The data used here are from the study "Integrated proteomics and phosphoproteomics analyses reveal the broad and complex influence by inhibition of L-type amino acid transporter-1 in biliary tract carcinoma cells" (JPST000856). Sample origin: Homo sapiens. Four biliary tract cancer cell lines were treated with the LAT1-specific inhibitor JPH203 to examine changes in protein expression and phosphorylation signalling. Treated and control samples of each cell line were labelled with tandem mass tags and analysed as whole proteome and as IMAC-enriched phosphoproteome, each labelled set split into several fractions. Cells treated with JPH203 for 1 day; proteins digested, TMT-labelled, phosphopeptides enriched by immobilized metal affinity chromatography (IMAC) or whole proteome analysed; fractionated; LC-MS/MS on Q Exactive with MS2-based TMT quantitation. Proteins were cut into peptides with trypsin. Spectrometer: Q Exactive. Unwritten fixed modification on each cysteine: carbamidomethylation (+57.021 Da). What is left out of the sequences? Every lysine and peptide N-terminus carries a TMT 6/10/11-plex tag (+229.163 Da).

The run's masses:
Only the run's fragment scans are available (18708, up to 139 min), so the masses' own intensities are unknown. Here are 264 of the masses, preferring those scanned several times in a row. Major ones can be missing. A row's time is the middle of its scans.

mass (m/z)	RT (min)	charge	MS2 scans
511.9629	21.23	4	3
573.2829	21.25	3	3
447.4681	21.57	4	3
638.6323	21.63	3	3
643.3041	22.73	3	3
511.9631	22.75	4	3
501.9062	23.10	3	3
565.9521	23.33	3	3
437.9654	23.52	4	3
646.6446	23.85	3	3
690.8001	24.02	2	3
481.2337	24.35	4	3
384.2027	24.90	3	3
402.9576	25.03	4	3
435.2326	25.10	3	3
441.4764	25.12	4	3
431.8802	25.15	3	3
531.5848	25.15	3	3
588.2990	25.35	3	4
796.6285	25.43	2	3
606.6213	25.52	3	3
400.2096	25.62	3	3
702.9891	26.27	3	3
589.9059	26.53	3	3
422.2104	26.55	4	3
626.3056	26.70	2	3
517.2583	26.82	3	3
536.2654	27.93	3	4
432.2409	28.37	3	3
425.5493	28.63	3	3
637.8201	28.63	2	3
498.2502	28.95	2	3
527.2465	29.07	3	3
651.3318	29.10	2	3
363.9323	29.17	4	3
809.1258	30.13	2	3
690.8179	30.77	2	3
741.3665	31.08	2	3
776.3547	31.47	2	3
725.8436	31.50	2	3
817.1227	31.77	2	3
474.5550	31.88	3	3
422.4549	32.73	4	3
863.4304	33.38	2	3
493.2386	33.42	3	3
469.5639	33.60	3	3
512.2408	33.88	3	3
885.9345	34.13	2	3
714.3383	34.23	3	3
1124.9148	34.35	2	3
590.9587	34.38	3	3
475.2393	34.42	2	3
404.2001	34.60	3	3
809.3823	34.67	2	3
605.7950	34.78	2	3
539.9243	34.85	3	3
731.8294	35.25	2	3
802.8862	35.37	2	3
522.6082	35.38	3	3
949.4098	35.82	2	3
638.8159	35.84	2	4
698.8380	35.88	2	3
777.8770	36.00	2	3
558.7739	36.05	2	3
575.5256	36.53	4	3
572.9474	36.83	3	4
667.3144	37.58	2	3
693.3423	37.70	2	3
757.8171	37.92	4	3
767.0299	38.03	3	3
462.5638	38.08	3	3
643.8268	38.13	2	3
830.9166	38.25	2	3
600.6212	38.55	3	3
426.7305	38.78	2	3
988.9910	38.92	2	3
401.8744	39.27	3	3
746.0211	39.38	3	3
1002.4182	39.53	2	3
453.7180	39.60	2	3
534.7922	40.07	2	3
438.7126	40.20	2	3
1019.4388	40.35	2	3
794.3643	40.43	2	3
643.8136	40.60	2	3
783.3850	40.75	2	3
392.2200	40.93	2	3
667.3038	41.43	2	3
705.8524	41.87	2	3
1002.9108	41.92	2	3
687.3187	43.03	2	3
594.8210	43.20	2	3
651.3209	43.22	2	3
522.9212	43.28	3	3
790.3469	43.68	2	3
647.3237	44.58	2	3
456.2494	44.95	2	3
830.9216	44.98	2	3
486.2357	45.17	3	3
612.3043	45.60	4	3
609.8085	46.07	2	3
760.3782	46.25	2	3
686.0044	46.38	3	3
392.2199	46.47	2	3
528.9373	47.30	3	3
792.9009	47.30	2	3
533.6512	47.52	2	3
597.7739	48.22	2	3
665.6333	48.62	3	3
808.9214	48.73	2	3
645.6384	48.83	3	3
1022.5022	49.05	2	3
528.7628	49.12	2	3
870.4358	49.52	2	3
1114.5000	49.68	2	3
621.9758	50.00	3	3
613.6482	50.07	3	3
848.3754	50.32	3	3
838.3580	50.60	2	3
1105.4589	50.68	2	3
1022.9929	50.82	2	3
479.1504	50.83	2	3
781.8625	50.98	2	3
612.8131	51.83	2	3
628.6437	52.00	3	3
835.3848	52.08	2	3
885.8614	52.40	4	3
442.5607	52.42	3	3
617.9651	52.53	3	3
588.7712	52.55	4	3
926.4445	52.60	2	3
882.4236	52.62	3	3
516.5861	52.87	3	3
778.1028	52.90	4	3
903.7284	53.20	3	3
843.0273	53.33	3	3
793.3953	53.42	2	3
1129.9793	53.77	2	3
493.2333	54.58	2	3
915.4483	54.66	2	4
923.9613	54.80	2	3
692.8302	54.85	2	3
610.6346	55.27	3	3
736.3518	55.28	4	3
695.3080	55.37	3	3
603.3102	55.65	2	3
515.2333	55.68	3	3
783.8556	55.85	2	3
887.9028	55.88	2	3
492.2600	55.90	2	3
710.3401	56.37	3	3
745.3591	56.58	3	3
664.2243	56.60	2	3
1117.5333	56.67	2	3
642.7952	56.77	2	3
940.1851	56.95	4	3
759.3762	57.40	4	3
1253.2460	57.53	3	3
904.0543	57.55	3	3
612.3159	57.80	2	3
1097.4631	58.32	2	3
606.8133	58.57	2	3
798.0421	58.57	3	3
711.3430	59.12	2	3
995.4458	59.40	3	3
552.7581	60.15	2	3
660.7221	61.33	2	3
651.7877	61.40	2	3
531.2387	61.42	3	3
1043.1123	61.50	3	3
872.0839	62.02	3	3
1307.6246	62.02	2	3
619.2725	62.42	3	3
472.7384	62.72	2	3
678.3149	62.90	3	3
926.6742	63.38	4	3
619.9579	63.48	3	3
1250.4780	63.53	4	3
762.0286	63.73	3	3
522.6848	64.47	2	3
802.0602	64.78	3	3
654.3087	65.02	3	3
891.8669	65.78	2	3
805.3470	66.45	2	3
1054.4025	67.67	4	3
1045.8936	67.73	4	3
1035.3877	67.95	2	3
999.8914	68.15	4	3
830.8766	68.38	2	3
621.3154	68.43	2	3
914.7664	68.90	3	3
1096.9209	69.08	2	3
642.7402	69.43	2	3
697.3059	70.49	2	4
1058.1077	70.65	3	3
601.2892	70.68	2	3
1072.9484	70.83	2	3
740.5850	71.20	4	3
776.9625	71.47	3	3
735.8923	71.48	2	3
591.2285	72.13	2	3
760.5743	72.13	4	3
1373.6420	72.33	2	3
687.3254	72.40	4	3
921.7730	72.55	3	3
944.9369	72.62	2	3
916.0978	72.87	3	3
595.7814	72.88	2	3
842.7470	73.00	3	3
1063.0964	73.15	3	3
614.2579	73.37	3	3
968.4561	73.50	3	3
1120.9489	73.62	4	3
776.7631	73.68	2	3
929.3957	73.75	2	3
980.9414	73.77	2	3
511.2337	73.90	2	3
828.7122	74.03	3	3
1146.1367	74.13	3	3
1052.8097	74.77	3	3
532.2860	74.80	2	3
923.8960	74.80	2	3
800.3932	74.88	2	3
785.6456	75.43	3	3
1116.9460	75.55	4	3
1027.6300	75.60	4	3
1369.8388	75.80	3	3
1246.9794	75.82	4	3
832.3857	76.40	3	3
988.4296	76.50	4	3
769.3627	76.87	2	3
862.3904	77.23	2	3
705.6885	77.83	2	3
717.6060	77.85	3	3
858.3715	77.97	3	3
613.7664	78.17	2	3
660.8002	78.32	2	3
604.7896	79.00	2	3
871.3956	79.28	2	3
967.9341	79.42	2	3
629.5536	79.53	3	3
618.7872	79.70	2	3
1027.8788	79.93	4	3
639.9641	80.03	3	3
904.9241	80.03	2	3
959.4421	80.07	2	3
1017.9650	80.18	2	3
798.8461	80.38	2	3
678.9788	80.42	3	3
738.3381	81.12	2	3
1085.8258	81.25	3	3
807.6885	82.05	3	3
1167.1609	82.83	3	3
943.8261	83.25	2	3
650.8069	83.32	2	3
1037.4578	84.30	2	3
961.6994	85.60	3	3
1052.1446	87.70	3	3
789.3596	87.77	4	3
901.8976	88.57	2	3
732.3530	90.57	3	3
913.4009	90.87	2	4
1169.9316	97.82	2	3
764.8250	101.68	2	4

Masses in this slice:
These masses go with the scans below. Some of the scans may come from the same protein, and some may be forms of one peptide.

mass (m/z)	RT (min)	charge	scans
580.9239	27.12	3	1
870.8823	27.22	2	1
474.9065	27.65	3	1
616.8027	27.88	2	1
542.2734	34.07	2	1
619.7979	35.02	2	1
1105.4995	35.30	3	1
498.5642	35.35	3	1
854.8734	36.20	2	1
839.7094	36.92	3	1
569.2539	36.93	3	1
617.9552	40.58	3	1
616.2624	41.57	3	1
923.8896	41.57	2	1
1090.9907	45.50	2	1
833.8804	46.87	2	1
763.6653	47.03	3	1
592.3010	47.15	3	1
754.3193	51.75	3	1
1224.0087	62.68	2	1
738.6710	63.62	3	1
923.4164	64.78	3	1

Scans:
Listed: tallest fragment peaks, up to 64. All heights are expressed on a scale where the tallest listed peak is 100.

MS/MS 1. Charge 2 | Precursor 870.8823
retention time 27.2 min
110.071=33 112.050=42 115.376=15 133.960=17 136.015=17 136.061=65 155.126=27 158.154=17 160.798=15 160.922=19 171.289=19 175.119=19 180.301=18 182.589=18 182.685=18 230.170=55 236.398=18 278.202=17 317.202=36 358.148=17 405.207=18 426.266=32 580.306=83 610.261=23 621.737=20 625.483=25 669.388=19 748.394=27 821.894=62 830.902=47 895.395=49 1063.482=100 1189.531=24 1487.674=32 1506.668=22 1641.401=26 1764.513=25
Sequence: SHGS[Phospho]PAPSTSSTCR (90%)
From: Dual specificity calcium/calmodulin-dependent 3',5'-cyclic nucleotide phosphodiesterase 1C (PDE1C, Q14123)
Assignments:
ion	m/z
imm H	110.071
y1	175.119
whole tag	230.170
b1	317.202
a2	426.266
b4-H3PO4	580.306
y5	610.261
b6-H3PO4	748.394
precursor-H3PO4²⁺	821.894
y8	895.395
y10	1063.482
y12-H3PO4	1189.531

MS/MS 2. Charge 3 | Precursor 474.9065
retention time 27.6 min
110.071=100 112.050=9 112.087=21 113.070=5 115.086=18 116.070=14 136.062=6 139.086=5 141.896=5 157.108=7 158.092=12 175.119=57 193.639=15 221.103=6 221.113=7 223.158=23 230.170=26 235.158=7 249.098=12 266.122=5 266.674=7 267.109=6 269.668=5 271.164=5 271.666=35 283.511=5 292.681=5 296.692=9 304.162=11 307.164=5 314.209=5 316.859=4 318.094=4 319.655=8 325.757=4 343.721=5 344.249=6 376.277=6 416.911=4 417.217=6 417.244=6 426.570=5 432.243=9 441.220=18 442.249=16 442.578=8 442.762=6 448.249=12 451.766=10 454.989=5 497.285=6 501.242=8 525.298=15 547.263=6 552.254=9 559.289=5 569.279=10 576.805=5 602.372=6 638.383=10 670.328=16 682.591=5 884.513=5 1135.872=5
Sequence: RSS[Phospho]LTQHER (80%); RS[Phospho]SLTQHER (20%)
The peaks do not settle the modification site.
From: Zinc finger protein 90 homolog (ZFP90, Q8TF47)
Assignments (first sequence):
ion	m/z
imm H	110.071
imm R-NH3	112.087
y1-H2O	157.108
y1-NH3	158.092
y1	175.119
b1²⁺	193.639
y3²⁺	221.113
whole tag	230.170
int(HE-H2O)	249.098
int(HE)	267.109
b3-H3PO4²⁺	271.666
y2	304.162
y3	441.220
precursor-H3PO4³⁺	442.249
b6-H3PO4²⁺	442.762
y4-NH3	552.254
y4	569.279
y5	670.328
b6-H3PO4	884.513

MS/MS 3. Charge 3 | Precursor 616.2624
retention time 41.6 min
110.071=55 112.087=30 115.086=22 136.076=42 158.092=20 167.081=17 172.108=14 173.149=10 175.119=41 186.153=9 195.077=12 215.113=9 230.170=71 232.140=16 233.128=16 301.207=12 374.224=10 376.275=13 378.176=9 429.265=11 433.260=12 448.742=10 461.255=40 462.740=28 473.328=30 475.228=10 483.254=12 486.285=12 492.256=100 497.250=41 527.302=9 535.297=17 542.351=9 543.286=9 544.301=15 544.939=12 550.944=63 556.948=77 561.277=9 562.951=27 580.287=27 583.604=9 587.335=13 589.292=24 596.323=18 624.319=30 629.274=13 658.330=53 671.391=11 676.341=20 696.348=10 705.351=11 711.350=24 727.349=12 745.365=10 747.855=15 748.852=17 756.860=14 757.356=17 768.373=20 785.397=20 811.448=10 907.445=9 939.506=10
Sequence: SGSYSGRS[Phospho]PS[Phospho]PYGR (99%)
From: Cyclin-dependent kinase 12 (CDK12, Q9NYV4)
Assignments:
ion	m/z
imm R-NH3	112.087
imm Y	136.076
y1-NH3	158.092
y1	175.119
y2-NH3	215.113
whole tag	230.170
y2	232.140
b2	374.224
y3-NH3	378.176
a3	433.260
b3	461.255
b7²⁺	462.740
y4-NH3	475.228
y4	492.256
b8-H3PO4²⁺	497.250
y5-H3PO4	561.277
precursor-H3PO4³⁺	583.604
a4	596.323
b4	624.319
b10-H3PO4²⁺	629.274
y6-H3PO4	658.330
b5	711.350
b6	768.373
b7-NH3	907.445

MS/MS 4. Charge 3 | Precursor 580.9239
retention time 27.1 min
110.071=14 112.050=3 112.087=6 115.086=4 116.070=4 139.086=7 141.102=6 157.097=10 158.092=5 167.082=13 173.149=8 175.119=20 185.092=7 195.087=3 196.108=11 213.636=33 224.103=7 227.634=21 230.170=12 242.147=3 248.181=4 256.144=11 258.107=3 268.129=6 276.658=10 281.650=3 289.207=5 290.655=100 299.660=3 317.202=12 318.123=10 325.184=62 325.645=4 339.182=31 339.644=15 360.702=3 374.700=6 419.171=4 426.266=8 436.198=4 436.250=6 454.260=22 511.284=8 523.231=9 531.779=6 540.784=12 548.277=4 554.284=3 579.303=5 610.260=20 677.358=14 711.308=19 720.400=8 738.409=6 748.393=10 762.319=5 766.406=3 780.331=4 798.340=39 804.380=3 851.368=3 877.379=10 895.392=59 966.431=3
Same neutral mass as scan 1, at another charge and at about the same time. Recurring here: scan 1's b1, y1, y5 and y8.
Sequence: SHGS[Phospho]PAPSTSSTCR (99%)
From: Dual specificity calcium/calmodulin-dependent 3',5'-cyclic nucleotide phosphodiesterase 1C (PDE1C, Q14123)
Assignments:
ion	m/z
imm H	110.071
imm R-NH3	112.087
int(PS-CO)	157.097
y1-NH3	158.092
int(PS-H2O)	167.082
y1	175.119
int(PS)	185.092
int(HG)	195.087
b2²⁺	227.634
whole tag	230.170
b3²⁺	256.144
a1	289.207
b4-H3PO4²⁺	290.655
b1	317.202
y2-NH3	318.123
b5-H3PO4²⁺	339.182
b4²⁺	339.644
b6-H3PO4²⁺	374.700
y3-NH3	419.171
a2	426.266
y3	436.198
b2-H2O	436.250
b2	454.260
b3	511.284
y4	523.231
y5	610.260
b5-H3PO4	677.358
y6	711.308
b6-H3PO4	748.393
y7-H2O	780.331
y7	798.340
y8-H2O	877.379
y8	895.392
y9	966.431

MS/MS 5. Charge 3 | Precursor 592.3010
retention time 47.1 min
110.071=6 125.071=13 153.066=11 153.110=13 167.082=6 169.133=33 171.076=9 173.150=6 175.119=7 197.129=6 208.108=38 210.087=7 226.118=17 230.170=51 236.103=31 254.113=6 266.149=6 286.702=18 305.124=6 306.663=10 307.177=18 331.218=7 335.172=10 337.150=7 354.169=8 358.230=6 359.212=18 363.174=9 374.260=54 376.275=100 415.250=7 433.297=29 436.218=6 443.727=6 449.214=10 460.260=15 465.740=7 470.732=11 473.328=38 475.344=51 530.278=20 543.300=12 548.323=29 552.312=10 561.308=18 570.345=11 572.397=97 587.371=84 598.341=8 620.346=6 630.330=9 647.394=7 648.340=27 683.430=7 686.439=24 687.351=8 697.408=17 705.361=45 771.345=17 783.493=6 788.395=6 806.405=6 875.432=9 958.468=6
Sequence: ETTSGTS[Phospho]TEPVK (65%); ETTSGTST[Phospho]EPVK (30%)
The peaks do not settle the modification site.
From: Cyclin-dependent kinase 12 (CDK12, Q9NYV4)
Assignments (first sequence):
ion	m/z
whole tag	230.170
y3²⁺	286.702
a1	331.218
b1	359.212
y1	376.275
b2	460.260
y2	475.344
b3-H2O	543.300
b3	561.308
y3	572.397
a4	620.346
b4-H2O	630.330
b4	648.340
y4-H2O	683.430
b5-H2O	687.351
b5	705.361
b6-H2O	788.395
b6	806.405
b7-H3PO4	875.432

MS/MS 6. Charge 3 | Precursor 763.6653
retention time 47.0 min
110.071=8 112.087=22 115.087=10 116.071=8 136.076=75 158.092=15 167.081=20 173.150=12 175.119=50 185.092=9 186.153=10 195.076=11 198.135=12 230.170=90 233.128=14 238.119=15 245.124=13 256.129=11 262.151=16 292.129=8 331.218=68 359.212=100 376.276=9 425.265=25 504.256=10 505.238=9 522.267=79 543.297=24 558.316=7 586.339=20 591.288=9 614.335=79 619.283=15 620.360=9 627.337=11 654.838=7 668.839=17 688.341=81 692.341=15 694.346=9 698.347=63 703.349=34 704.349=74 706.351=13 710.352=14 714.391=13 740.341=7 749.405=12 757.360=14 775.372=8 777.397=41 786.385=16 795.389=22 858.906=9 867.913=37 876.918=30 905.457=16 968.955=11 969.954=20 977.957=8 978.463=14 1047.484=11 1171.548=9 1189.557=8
Sequence: EPSAYQSSTRS[Phospho]PS[Phospho]PYSR (75%); EPSAYQSS[Phospho]TRSPS[Phospho]PYSR (5%); EPSAYQS[Phospho]STRSPS[Phospho]PYSR (5%); EPSAYQSST[Phospho]RSPS[Phospho]PYSR (5%)
The peaks do not settle the modification site.
From: Cyclin-dependent kinase 12 (CDK12, Q9NYV4)
Assignments (first sequence):
ion	m/z
imm R-NH3	112.087
imm Y	136.076
y1-NH3	158.092
int(PS-H2O)	167.081
y1	175.119
int(PS)	185.092
whole tag	230.170
int(PSA-H2O)	238.119
y2-NH3	245.124
int(PSA)	256.129
y2	262.151
int(YQ)	292.129
a1	331.218
b1	359.212
y4-H2O	504.256
y4-NH3	505.238
y4	522.267
b3	543.297
a4	586.339
y5-H3PO4	591.288
b4	614.335
b10²⁺	668.839
y6-H3PO4	688.341
b11-H3PO4²⁺	703.349
a5	749.405
b5	777.397
b6	905.457

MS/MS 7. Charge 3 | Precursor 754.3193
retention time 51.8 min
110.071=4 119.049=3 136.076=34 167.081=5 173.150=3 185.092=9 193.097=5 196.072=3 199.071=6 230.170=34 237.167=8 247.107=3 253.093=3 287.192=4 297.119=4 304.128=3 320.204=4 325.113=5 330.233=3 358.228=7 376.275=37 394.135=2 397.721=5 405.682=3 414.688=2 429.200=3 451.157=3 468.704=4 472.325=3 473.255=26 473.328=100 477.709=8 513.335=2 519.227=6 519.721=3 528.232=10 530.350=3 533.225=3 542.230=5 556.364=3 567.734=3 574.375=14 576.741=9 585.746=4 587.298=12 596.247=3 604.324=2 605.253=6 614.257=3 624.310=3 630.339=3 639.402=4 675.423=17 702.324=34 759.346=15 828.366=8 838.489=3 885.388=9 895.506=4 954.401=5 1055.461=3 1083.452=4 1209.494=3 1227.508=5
Sequence: GADNDGS[Phospho]GS[Phospho]ESGYTTPK (50%); GADNDGS[Phospho]GSES[Phospho]GYTTPK (45%)
The peaks do not settle the modification site.
From: FMR1-interacting protein NUFIP2 (NUFIP2, Q7Z417)
Assignments (first sequence):
ion	m/z
imm Y	136.076
whole tag	230.170
y2²⁺	237.167
b1	287.192
a2	330.233
b2	358.228
y1	376.275
b3	473.255
y2	473.328
y3-H2O	556.364
y3	574.375
b4	587.298
y4	675.423
b5	702.324
b6	759.346
b7-H3PO4	828.366
y5	838.489
b8-H3PO4	885.388
y6	895.506

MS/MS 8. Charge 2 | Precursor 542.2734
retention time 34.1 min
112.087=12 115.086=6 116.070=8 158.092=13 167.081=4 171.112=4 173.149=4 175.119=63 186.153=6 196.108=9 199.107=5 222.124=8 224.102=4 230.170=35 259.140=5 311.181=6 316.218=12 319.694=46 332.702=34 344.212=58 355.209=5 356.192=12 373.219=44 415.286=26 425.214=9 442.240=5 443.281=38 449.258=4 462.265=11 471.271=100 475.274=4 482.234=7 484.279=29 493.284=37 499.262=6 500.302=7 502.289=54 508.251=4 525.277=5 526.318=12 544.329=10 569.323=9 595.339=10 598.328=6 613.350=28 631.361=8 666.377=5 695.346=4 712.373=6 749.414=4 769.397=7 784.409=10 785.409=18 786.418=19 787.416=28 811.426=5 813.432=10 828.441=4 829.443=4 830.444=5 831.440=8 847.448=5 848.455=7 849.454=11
Sequence: NVTS[Phospho]PTR (99%)
From: BTB/POZ domain-containing protein 10 (BTBD10, Q9BSF8)
Assignments:
ion	m/z
imm R-NH3	112.087
y1-NH3	158.092
y1	175.119
whole tag	230.170
y2-NH3	259.140
a1	316.218
b1	344.212
y3-H2O	355.209
y3-NH3	356.192
y3	373.219
a2	415.286
y4-H3PO4	442.240
b2	443.281
precursor-H3PO4²⁺	493.284
b3-H2O	526.318
b3	544.329
b4-H3PO4	613.350

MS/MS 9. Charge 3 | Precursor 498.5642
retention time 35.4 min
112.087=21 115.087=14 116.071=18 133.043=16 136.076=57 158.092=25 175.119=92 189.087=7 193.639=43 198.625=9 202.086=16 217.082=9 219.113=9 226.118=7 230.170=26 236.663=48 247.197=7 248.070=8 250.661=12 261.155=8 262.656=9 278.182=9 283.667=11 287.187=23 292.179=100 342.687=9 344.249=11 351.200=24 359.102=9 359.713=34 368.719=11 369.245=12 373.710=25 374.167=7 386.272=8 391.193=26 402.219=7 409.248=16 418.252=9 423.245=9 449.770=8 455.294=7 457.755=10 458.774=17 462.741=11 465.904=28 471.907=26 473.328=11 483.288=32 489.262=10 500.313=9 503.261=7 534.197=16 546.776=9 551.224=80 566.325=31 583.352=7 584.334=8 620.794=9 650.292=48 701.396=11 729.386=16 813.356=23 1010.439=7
Sequence: RNT[Phospho]YVCSER (99%)
From: MAP/microtubule affinity-regulating kinase 3 (MARK3, P27448)
Assignments:
ion	m/z
imm R-NH3	112.087
imm C(cam)	133.043
imm Y	136.076
y1-NH3	158.092
y1	175.119
int(SE-CO)	189.087
b1²⁺	193.639
int(SE)	217.082
whole tag	230.170
int(CS)	248.070
b2²⁺	250.661
b3-H3PO4²⁺	292.179
b4-H3PO4²⁺	373.710
y3-NH3	374.167
b1	386.272
y3	391.193
b5-H3PO4²⁺	423.245
precursor-H3PO4³⁺	465.904
b2-NH3	483.288
b2	500.313
b6-H3PO4²⁺	503.261
y4-NH3	534.197
b7-H3PO4²⁺	546.776
y4	551.224
b3-H3PO4	583.352
y5	650.292
y6	813.356
y8-H3PO4	1010.439

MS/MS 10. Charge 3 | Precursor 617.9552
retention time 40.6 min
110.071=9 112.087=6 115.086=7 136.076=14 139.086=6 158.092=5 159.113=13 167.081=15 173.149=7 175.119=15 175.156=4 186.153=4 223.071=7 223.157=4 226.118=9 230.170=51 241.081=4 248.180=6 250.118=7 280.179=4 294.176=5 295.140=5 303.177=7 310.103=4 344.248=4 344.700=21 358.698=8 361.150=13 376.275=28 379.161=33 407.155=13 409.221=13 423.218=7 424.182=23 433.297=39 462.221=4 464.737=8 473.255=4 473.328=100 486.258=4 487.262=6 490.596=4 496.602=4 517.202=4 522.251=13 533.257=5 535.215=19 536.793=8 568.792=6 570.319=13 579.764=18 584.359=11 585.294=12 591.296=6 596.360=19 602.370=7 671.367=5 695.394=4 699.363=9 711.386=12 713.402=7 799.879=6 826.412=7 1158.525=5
Sequence: RSNEET[Phospho]DDYGK (99%)
From: Cyclin-dependent kinase 12 (CDK12, Q9NYV4)
Assignments:
ion	m/z
imm R-NH3	112.087
imm Y	136.076
whole tag	230.170
b3²⁺	294.176
b4²⁺	358.698
y1	376.275
b5²⁺	423.218
y2	433.297
b6-H3PO4²⁺	464.737
b7-H3PO4²⁺	522.251
b3-NH3	570.319
b8-H3PO4²⁺	579.764
precursor-H3PO4³⁺	585.294
y3	596.360
b4-NH3	699.363
y4	711.386
y5	826.412
b8-H3PO4	1158.525

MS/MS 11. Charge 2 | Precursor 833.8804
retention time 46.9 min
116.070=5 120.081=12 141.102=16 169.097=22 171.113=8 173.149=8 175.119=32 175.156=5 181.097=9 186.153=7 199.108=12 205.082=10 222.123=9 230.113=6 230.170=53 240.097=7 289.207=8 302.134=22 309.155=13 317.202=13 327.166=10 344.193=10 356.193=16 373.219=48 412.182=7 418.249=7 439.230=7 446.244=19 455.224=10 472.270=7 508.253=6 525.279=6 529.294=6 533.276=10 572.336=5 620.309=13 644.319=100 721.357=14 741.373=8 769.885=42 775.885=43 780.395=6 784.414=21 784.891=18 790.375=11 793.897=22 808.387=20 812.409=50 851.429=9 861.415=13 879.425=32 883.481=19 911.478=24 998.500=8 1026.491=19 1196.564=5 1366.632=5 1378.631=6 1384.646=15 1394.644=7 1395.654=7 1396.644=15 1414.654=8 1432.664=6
Sequence: SESSTSAFST[Phospho]PTR (85%); SESSTSAFS[Phospho]TPTR (15%)
The peaks do not settle the modification site.
From: PH-interacting protein (PHIP, Q8WWQ0)
Assignments (first sequence):
ion	m/z
imm F	120.081
y1	175.119
whole tag	230.170
a1	289.207
b1	317.202
y3-NH3	356.193
y3	373.219
a2	418.249
b2	446.244
b3	533.276
b4	620.309
b5	721.357
a6	780.395
precursor-H3PO4²⁺	784.891
b6-H2O	790.375
b6	808.387
a7	851.429
b7-H2O	861.415
b7	879.425
a8	998.500
b8	1026.491
b10-H3PO4	1196.564

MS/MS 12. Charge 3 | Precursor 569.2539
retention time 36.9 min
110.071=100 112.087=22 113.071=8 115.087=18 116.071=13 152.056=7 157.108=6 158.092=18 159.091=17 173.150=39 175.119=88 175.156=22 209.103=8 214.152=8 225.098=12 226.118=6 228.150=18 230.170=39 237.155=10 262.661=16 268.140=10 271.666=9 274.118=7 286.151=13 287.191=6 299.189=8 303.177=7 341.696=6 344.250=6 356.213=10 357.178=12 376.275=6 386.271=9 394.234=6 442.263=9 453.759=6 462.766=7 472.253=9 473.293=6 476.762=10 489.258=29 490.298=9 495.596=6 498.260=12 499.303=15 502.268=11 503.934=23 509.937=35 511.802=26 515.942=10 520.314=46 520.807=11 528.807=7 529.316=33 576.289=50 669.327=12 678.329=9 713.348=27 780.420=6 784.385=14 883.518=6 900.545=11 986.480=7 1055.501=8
Sequence: S[Phospho]RS[Phospho]TTAHSWQR (45%); S[Phospho]RSTT[Phospho]AHSWQR (40%); S[Phospho]RST[Phospho]TAHSWQR (10%)
The peaks do not settle the modification site.
From: G patch domain-containing protein 8 (GPATCH8, Q9UKJ3)
Assignments (first sequence):
ion	m/z
imm H	110.071
imm R-NH3	112.087
y1-H2O	157.108
y1-NH3	158.092
imm W	159.091
y1	175.119
b2-H3PO4²⁺	228.150
whole tag	230.170
y2-NH3	286.151
y2	303.177
y5²⁺	357.178
y3	489.258
y4	576.289
y5	713.348
y6	784.385
y8	986.480
y9-H3PO4	1055.501

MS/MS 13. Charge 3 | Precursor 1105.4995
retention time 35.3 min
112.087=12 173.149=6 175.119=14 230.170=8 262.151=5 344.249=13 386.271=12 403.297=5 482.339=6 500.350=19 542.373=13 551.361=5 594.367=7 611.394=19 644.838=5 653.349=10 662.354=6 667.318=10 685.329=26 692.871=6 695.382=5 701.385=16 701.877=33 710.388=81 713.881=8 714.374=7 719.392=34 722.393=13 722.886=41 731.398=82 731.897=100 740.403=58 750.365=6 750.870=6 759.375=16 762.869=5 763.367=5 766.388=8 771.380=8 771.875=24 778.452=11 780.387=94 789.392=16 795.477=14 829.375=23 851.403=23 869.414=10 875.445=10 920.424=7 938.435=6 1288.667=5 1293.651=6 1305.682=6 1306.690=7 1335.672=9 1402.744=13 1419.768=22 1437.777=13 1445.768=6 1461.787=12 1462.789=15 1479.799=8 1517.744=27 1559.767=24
Sequence: not identified

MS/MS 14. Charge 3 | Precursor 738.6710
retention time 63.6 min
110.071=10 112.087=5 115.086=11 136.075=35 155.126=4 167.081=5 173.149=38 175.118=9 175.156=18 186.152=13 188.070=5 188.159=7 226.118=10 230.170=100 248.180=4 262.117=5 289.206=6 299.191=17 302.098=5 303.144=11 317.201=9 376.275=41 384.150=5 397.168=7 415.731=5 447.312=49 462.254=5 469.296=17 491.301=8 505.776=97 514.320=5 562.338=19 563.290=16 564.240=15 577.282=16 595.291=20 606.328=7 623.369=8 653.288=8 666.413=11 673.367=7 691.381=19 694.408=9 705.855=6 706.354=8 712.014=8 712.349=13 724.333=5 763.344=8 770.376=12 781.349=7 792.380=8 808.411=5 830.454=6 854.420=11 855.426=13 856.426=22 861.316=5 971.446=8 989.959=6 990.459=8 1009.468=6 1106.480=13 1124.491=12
Sequence: S[Phospho]YDEGLDDYREDAK (99%)
From: Rho GTPase-activating protein 21 (ARHGAP21, Q5T5U3)
Assignments:
ion	m/z
imm R-NH3	112.087
imm Y	136.075
whole tag	230.170
int(DEG)	302.098
y1	376.275
b1	397.168
y5-NH3²⁺	415.731
y2	447.312
b2-H3PO4	462.254
y6²⁺	505.776
y3	562.338
y7²⁺	563.290
int(DYRE)	564.240
b3-H3PO4	577.282
y4-H2O	673.367
y4	691.381
y10²⁺	705.855
y10²⁺ isotope	706.354
b5-H3PO4	763.344
y11²⁺	770.376
y5-NH3	830.454
b5	861.316
b8-H3PO4	1106.480

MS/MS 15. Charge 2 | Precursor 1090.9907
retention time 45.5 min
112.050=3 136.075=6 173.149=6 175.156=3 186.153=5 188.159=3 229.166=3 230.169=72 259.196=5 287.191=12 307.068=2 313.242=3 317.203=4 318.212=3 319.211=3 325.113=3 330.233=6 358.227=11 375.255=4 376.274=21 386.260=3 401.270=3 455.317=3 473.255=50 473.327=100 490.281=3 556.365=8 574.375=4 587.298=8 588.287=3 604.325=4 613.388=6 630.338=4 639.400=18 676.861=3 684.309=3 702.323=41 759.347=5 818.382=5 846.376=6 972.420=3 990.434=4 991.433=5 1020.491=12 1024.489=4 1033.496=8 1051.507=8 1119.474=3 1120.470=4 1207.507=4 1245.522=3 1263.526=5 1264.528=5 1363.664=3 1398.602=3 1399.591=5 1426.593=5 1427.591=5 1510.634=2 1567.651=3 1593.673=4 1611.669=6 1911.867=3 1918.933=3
Sequence: GADNDGSGSESGYT[Phospho]TPK (55%); GADNDGSGSESGYTT[Phospho]PK (40%)
The peaks do not settle the modification site.
From: FMR1-interacting protein NUFIP2 (NUFIP2, Q7Z417)
Assignments (first sequence):
ion	m/z
imm Y	136.075
whole tag	230.169
a1	259.196
b1	287.191
a2	330.233
b2	358.227
y1	376.274
y2-H2O	455.317
b3	473.255
y2	473.327
y3-H2O	556.365
y3	574.375
b4	587.298
b5-H2O	684.309
b5	702.323
b6	759.347
a7	818.382
b7	846.376
b9-H2O	972.420
b9	990.434
b9 isotope	991.433
b10	1119.474
b10 isotope	1120.470
b12-H2O	1245.522
b12	1263.526
b12 isotope	1264.528
a13	1398.602
b13	1426.593
b13 isotope	1427.591

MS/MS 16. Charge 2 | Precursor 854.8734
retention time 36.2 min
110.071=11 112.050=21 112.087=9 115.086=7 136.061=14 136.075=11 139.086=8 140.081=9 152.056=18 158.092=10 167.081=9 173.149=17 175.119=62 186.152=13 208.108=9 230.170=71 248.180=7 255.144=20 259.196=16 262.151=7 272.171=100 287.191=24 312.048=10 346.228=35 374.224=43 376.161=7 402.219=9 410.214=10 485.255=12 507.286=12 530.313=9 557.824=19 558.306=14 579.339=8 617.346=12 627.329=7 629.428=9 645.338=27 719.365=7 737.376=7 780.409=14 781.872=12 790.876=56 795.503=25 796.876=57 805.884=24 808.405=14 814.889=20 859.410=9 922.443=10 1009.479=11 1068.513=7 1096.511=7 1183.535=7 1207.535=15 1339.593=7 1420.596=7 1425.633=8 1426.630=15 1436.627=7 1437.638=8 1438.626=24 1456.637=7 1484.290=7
Sequence: GSPSSYNSSSSS[Phospho]PR (90%); GSPSSYNSSSS[Phospho]SPR (5%)
The peaks do not settle the modification site.
From: Epsin-3 (EPN3, Q9H201)
Assignments (first sequence):
ion	m/z
imm R-NH3	112.087
imm Y	136.075
y1-NH3	158.092
y1	175.119
whole tag	230.170
y2-NH3	255.144
a1	259.196
y2	272.171
b1	287.191
a2	346.228
b2	374.224
a4	530.313
b4	558.306
a5	617.346
b5-H2O	627.329
b5	645.338
a6	780.409
precursor-H3PO4²⁺	805.884
b6	808.405
b7	922.443
b8	1009.479
a9	1068.513
b9	1096.511
b10	1183.535
b12-H3PO4	1339.593
b13-H3PO4	1436.627
b13-H3PO4 isotope	1437.638

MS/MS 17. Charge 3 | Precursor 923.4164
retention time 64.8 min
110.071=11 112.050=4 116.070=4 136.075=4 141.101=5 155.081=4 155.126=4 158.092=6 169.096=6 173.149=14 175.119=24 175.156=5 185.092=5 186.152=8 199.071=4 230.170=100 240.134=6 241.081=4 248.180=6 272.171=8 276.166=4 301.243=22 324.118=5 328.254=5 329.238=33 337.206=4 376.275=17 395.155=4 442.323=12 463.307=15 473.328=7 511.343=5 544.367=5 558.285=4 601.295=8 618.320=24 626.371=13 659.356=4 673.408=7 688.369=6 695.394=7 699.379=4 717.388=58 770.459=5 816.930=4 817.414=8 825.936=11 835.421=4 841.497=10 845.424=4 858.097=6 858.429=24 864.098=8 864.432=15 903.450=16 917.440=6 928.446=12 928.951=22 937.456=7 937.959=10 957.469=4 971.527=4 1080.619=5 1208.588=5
Sequence: VLS[Phospho]DS[Phospho]EDEEKDADVPGTSTR (99%)
From: PH-interacting protein (PHIP, Q8WWQ0)
Assignments:
ion	m/z
y1-NH3	158.092
y1	175.119
whole tag	230.170
y2	276.166
a1	301.243
b1	329.238
b2	442.323
b3-H3PO4	511.343
y6-NH3	601.295
y6	618.320
b4-H3PO4	626.371
int(KDAD)	659.356
y11²⁺	688.369
y7-H2O	699.379
y7	717.388
y13²⁺	817.414
y9	903.450

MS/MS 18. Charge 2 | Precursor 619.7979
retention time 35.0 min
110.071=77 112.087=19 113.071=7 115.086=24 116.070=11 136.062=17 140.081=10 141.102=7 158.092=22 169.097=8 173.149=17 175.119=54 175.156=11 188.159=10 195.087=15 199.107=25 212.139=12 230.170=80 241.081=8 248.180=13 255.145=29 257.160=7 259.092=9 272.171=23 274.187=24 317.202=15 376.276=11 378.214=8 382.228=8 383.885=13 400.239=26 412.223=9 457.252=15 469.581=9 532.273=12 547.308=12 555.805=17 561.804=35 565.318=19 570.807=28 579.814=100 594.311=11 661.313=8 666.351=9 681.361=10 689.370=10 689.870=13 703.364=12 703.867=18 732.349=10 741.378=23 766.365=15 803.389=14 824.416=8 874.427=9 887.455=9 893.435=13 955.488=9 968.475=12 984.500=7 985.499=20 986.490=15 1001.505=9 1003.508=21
Sequence: ST[Phospho]FHGQPR (98%)
From: MAP/microtubule affinity-regulating kinase 3 (MARK3, P27448)
Assignments:
ion	m/z
imm H	110.071
imm R-NH3	112.087
y1-NH3	158.092
y1	175.119
whole tag	230.170
y2-NH3	255.145
y2	272.171
b1	317.202
b2-H3PO4	400.239
y4	457.252
b3-H3PO4	547.308
precursor-H3PO4²⁺	570.807
y5	594.311
y6	741.378
y7-H3PO4	824.416

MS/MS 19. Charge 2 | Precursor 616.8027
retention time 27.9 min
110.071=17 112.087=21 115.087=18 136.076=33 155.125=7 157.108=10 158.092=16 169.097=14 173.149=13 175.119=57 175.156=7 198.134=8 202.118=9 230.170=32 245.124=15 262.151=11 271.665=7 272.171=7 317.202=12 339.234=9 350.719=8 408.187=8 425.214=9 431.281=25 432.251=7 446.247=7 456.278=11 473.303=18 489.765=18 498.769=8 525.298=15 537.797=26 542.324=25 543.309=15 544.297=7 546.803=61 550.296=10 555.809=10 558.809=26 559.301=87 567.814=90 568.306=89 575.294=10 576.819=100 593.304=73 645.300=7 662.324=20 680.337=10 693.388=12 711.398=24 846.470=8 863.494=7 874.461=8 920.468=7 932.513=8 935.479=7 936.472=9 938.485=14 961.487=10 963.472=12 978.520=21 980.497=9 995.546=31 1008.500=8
Sequence: SRS[Phospho]PAYSR (99%)
From: Cyclin-dependent kinase 12 (CDK12, Q9NYV4)
Assignments:
ion	m/z
imm R-NH3	112.087
imm Y	136.076
y1-H2O	157.108
y1-NH3	158.092
y1	175.119
whole tag	230.170
y2-NH3	245.124
y2	262.151
b1	317.202
y3-NH3	408.187
y3	425.214
b2-NH3	456.278
b2	473.303
b3-H3PO4	542.324
precursor-H3PO4²⁺	567.814
y5-H2O	575.294
y5	593.304
y6-H3PO4	662.324

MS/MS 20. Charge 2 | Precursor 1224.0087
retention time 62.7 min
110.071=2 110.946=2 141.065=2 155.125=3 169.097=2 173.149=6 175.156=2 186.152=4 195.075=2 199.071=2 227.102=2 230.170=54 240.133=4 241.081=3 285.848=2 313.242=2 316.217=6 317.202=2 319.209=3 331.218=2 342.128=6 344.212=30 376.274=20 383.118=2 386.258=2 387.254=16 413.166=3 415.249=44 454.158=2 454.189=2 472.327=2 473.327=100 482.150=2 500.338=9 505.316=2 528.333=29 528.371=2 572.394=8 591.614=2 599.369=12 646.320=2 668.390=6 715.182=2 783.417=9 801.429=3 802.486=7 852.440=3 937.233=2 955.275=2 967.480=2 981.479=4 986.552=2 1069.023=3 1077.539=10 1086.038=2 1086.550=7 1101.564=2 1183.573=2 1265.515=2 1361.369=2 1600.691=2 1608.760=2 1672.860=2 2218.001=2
Sequence: no reliable match

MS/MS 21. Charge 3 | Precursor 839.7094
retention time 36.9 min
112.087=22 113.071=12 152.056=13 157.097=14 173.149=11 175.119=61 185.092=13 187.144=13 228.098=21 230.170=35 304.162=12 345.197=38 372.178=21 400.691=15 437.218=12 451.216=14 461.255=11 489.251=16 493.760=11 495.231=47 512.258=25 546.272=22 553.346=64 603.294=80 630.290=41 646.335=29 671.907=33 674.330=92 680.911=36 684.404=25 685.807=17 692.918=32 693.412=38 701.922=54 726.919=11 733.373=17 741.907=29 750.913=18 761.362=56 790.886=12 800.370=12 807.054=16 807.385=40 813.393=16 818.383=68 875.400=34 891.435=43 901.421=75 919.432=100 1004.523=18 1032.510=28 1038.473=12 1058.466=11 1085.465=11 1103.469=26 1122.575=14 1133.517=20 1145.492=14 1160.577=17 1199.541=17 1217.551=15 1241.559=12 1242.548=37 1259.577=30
Sequence: DGSGGASGTLQPS[Phospho]SGGGSSNSRER (45%); DGSGGASGTLQPSS[Phospho]GGGSSNSRER (25%); DGSGGASGTLQPSSGGGSS[Phospho]NSRER (10%); DGSGGASGTLQPSSGGGS[Phospho]SNSRER (10%)
The peaks do not settle the modification site.
From: Cyclin-dependent kinase 12 (CDK12, Q9NYV4)
Assignments (first sequence):
ion	m/z
imm R-NH3	112.087
y1	175.119
whole tag	230.170
y2	304.162
b1	345.197
a3	461.255
b3	489.251
b4	546.272
b5	603.294
y13-H3PO4²⁺	630.290
a6	646.335
b6	674.330
a7	733.373
b7	761.362
b8-H2O	800.370
precursor-H3PO4³⁺	807.054
precursor-H3PO4³⁺ isotope	807.385
b8	818.383
y8-NH3	875.400
a9	891.435
b9-H2O	901.421
b9	919.432
a10	1004.523
b10	1032.510
b11	1160.577
y13-H3PO4	1259.577

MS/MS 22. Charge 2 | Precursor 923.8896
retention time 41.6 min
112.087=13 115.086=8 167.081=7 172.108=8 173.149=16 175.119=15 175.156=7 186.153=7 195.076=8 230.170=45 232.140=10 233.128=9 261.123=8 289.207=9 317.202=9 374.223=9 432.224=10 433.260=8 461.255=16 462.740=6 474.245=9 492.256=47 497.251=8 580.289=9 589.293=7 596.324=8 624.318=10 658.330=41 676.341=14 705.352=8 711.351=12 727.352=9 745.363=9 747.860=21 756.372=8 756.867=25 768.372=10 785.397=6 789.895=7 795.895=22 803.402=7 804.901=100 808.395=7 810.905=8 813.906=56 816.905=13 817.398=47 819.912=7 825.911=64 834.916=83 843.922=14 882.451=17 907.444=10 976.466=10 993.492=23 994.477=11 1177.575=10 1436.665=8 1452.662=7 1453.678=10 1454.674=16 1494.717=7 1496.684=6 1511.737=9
Same neutral mass as scan 3, at another charge and at about the same time. Shared peaks include scan 3's b3, b4, b5, b6, b7²⁺, y1, y2 and y4.
Sequence: SGSYSGRS[Phospho]PS[Phospho]PYGR (99%)
From: Cyclin-dependent kinase 12 (CDK12, Q9NYV4)
Assignments:
ion	m/z
imm R-NH3	112.087
y1	175.119
whole tag	230.170
y2	232.140
a1	289.207
b1	317.202
b2	374.223
a3	433.260
b3	461.255
b7²⁺	462.740
y4-H2O	474.245
y4	492.256
b8-H3PO4²⁺	497.251
a4	596.324
b4	624.318
y6-H3PO4	658.330
b5	711.351
b6	768.372
b7-NH3	907.444
b8-H3PO4	993.492

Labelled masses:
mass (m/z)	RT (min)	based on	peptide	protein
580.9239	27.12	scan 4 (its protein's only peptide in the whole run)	SHGS[Phospho]PAPSTSSTCR	PDE1C (rests on one peptide)
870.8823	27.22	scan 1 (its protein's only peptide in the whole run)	SHGS[Phospho]PAPSTSSTCR	PDE1C (rests on one peptide)
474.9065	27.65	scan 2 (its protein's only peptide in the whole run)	RSS[Phospho]LTQHER (site uncertain)	ZFP90 (rests on one peptide)
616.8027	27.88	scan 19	SRS[Phospho]PAYSR	CDK12
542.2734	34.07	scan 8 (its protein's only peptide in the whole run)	NVTS[Phospho]PTR	BTBD10 (rests on one peptide)
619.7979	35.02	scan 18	ST[Phospho]FHGQPR	MARK3
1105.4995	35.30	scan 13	unknown	-
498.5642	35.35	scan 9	RNT[Phospho]YVCSER	MARK3
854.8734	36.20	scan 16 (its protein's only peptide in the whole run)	GSPSSYNSSSSS[Phospho]PR (site uncertain)	EPN3 (rests on one peptide)
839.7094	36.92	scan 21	DGSGGASGTLQPS[Phospho]SGGGSSNSRER (site uncertain)	CDK12
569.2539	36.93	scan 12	S[Phospho]RS[Phospho]TTAHSWQR (site uncertain)	GPATCH8
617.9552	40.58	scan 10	RSNEET[Phospho]DDYGK	CDK12
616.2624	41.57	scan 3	SGSYSGRS[Phospho]PS[Phospho]PYGR	CDK12
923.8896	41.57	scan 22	SGSYSGRS[Phospho]PS[Phospho]PYGR	CDK12
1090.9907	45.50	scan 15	GADNDGSGSESGYT[Phospho]TPK (site uncertain)	NUFIP2
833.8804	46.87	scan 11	SESSTSAFST[Phospho]PTR (site uncertain)	PHIP
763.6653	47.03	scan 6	EPSAYQSSTRS[Phospho]PS[Phospho]PYSR (site uncertain)	CDK12
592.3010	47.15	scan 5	ETTSGTS[Phospho]TEPVK (site uncertain)	CDK12
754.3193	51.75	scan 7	GADNDGS[Phospho]GS[Phospho]ESGYTTPK (site uncertain)	NUFIP2
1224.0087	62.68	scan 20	unknown	-
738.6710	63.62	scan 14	S[Phospho]YDEGLDDYREDAK	ARHGAP21
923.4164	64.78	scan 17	VLS[Phospho]DS[Phospho]EDEEKDADVPGTSTR	PHIP

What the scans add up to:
- Scans 3, 5, 6, 10, 19, 21 and 22: 6 peptides of Cyclin-dependent kinase 12 (CDK12, Q9NYV4). These scans cover residues 12-35, 153-163, 281-297, 316-329, 357-364 and 1069-1080 of its 1490 residues.
- Scans 9 and 18: 2 peptides of MAP/microtubule affinity-regulating kinase 3 (MARK3, P27448). These scans cover residues 505-513 and 563-570 of its 753 residues.
- Scans 11 and 17: 2 peptides of PH-interacting protein (PHIP, Q8WWQ0). These scans cover residues 1279-1298 and 1471-1483 of its 1821 residues.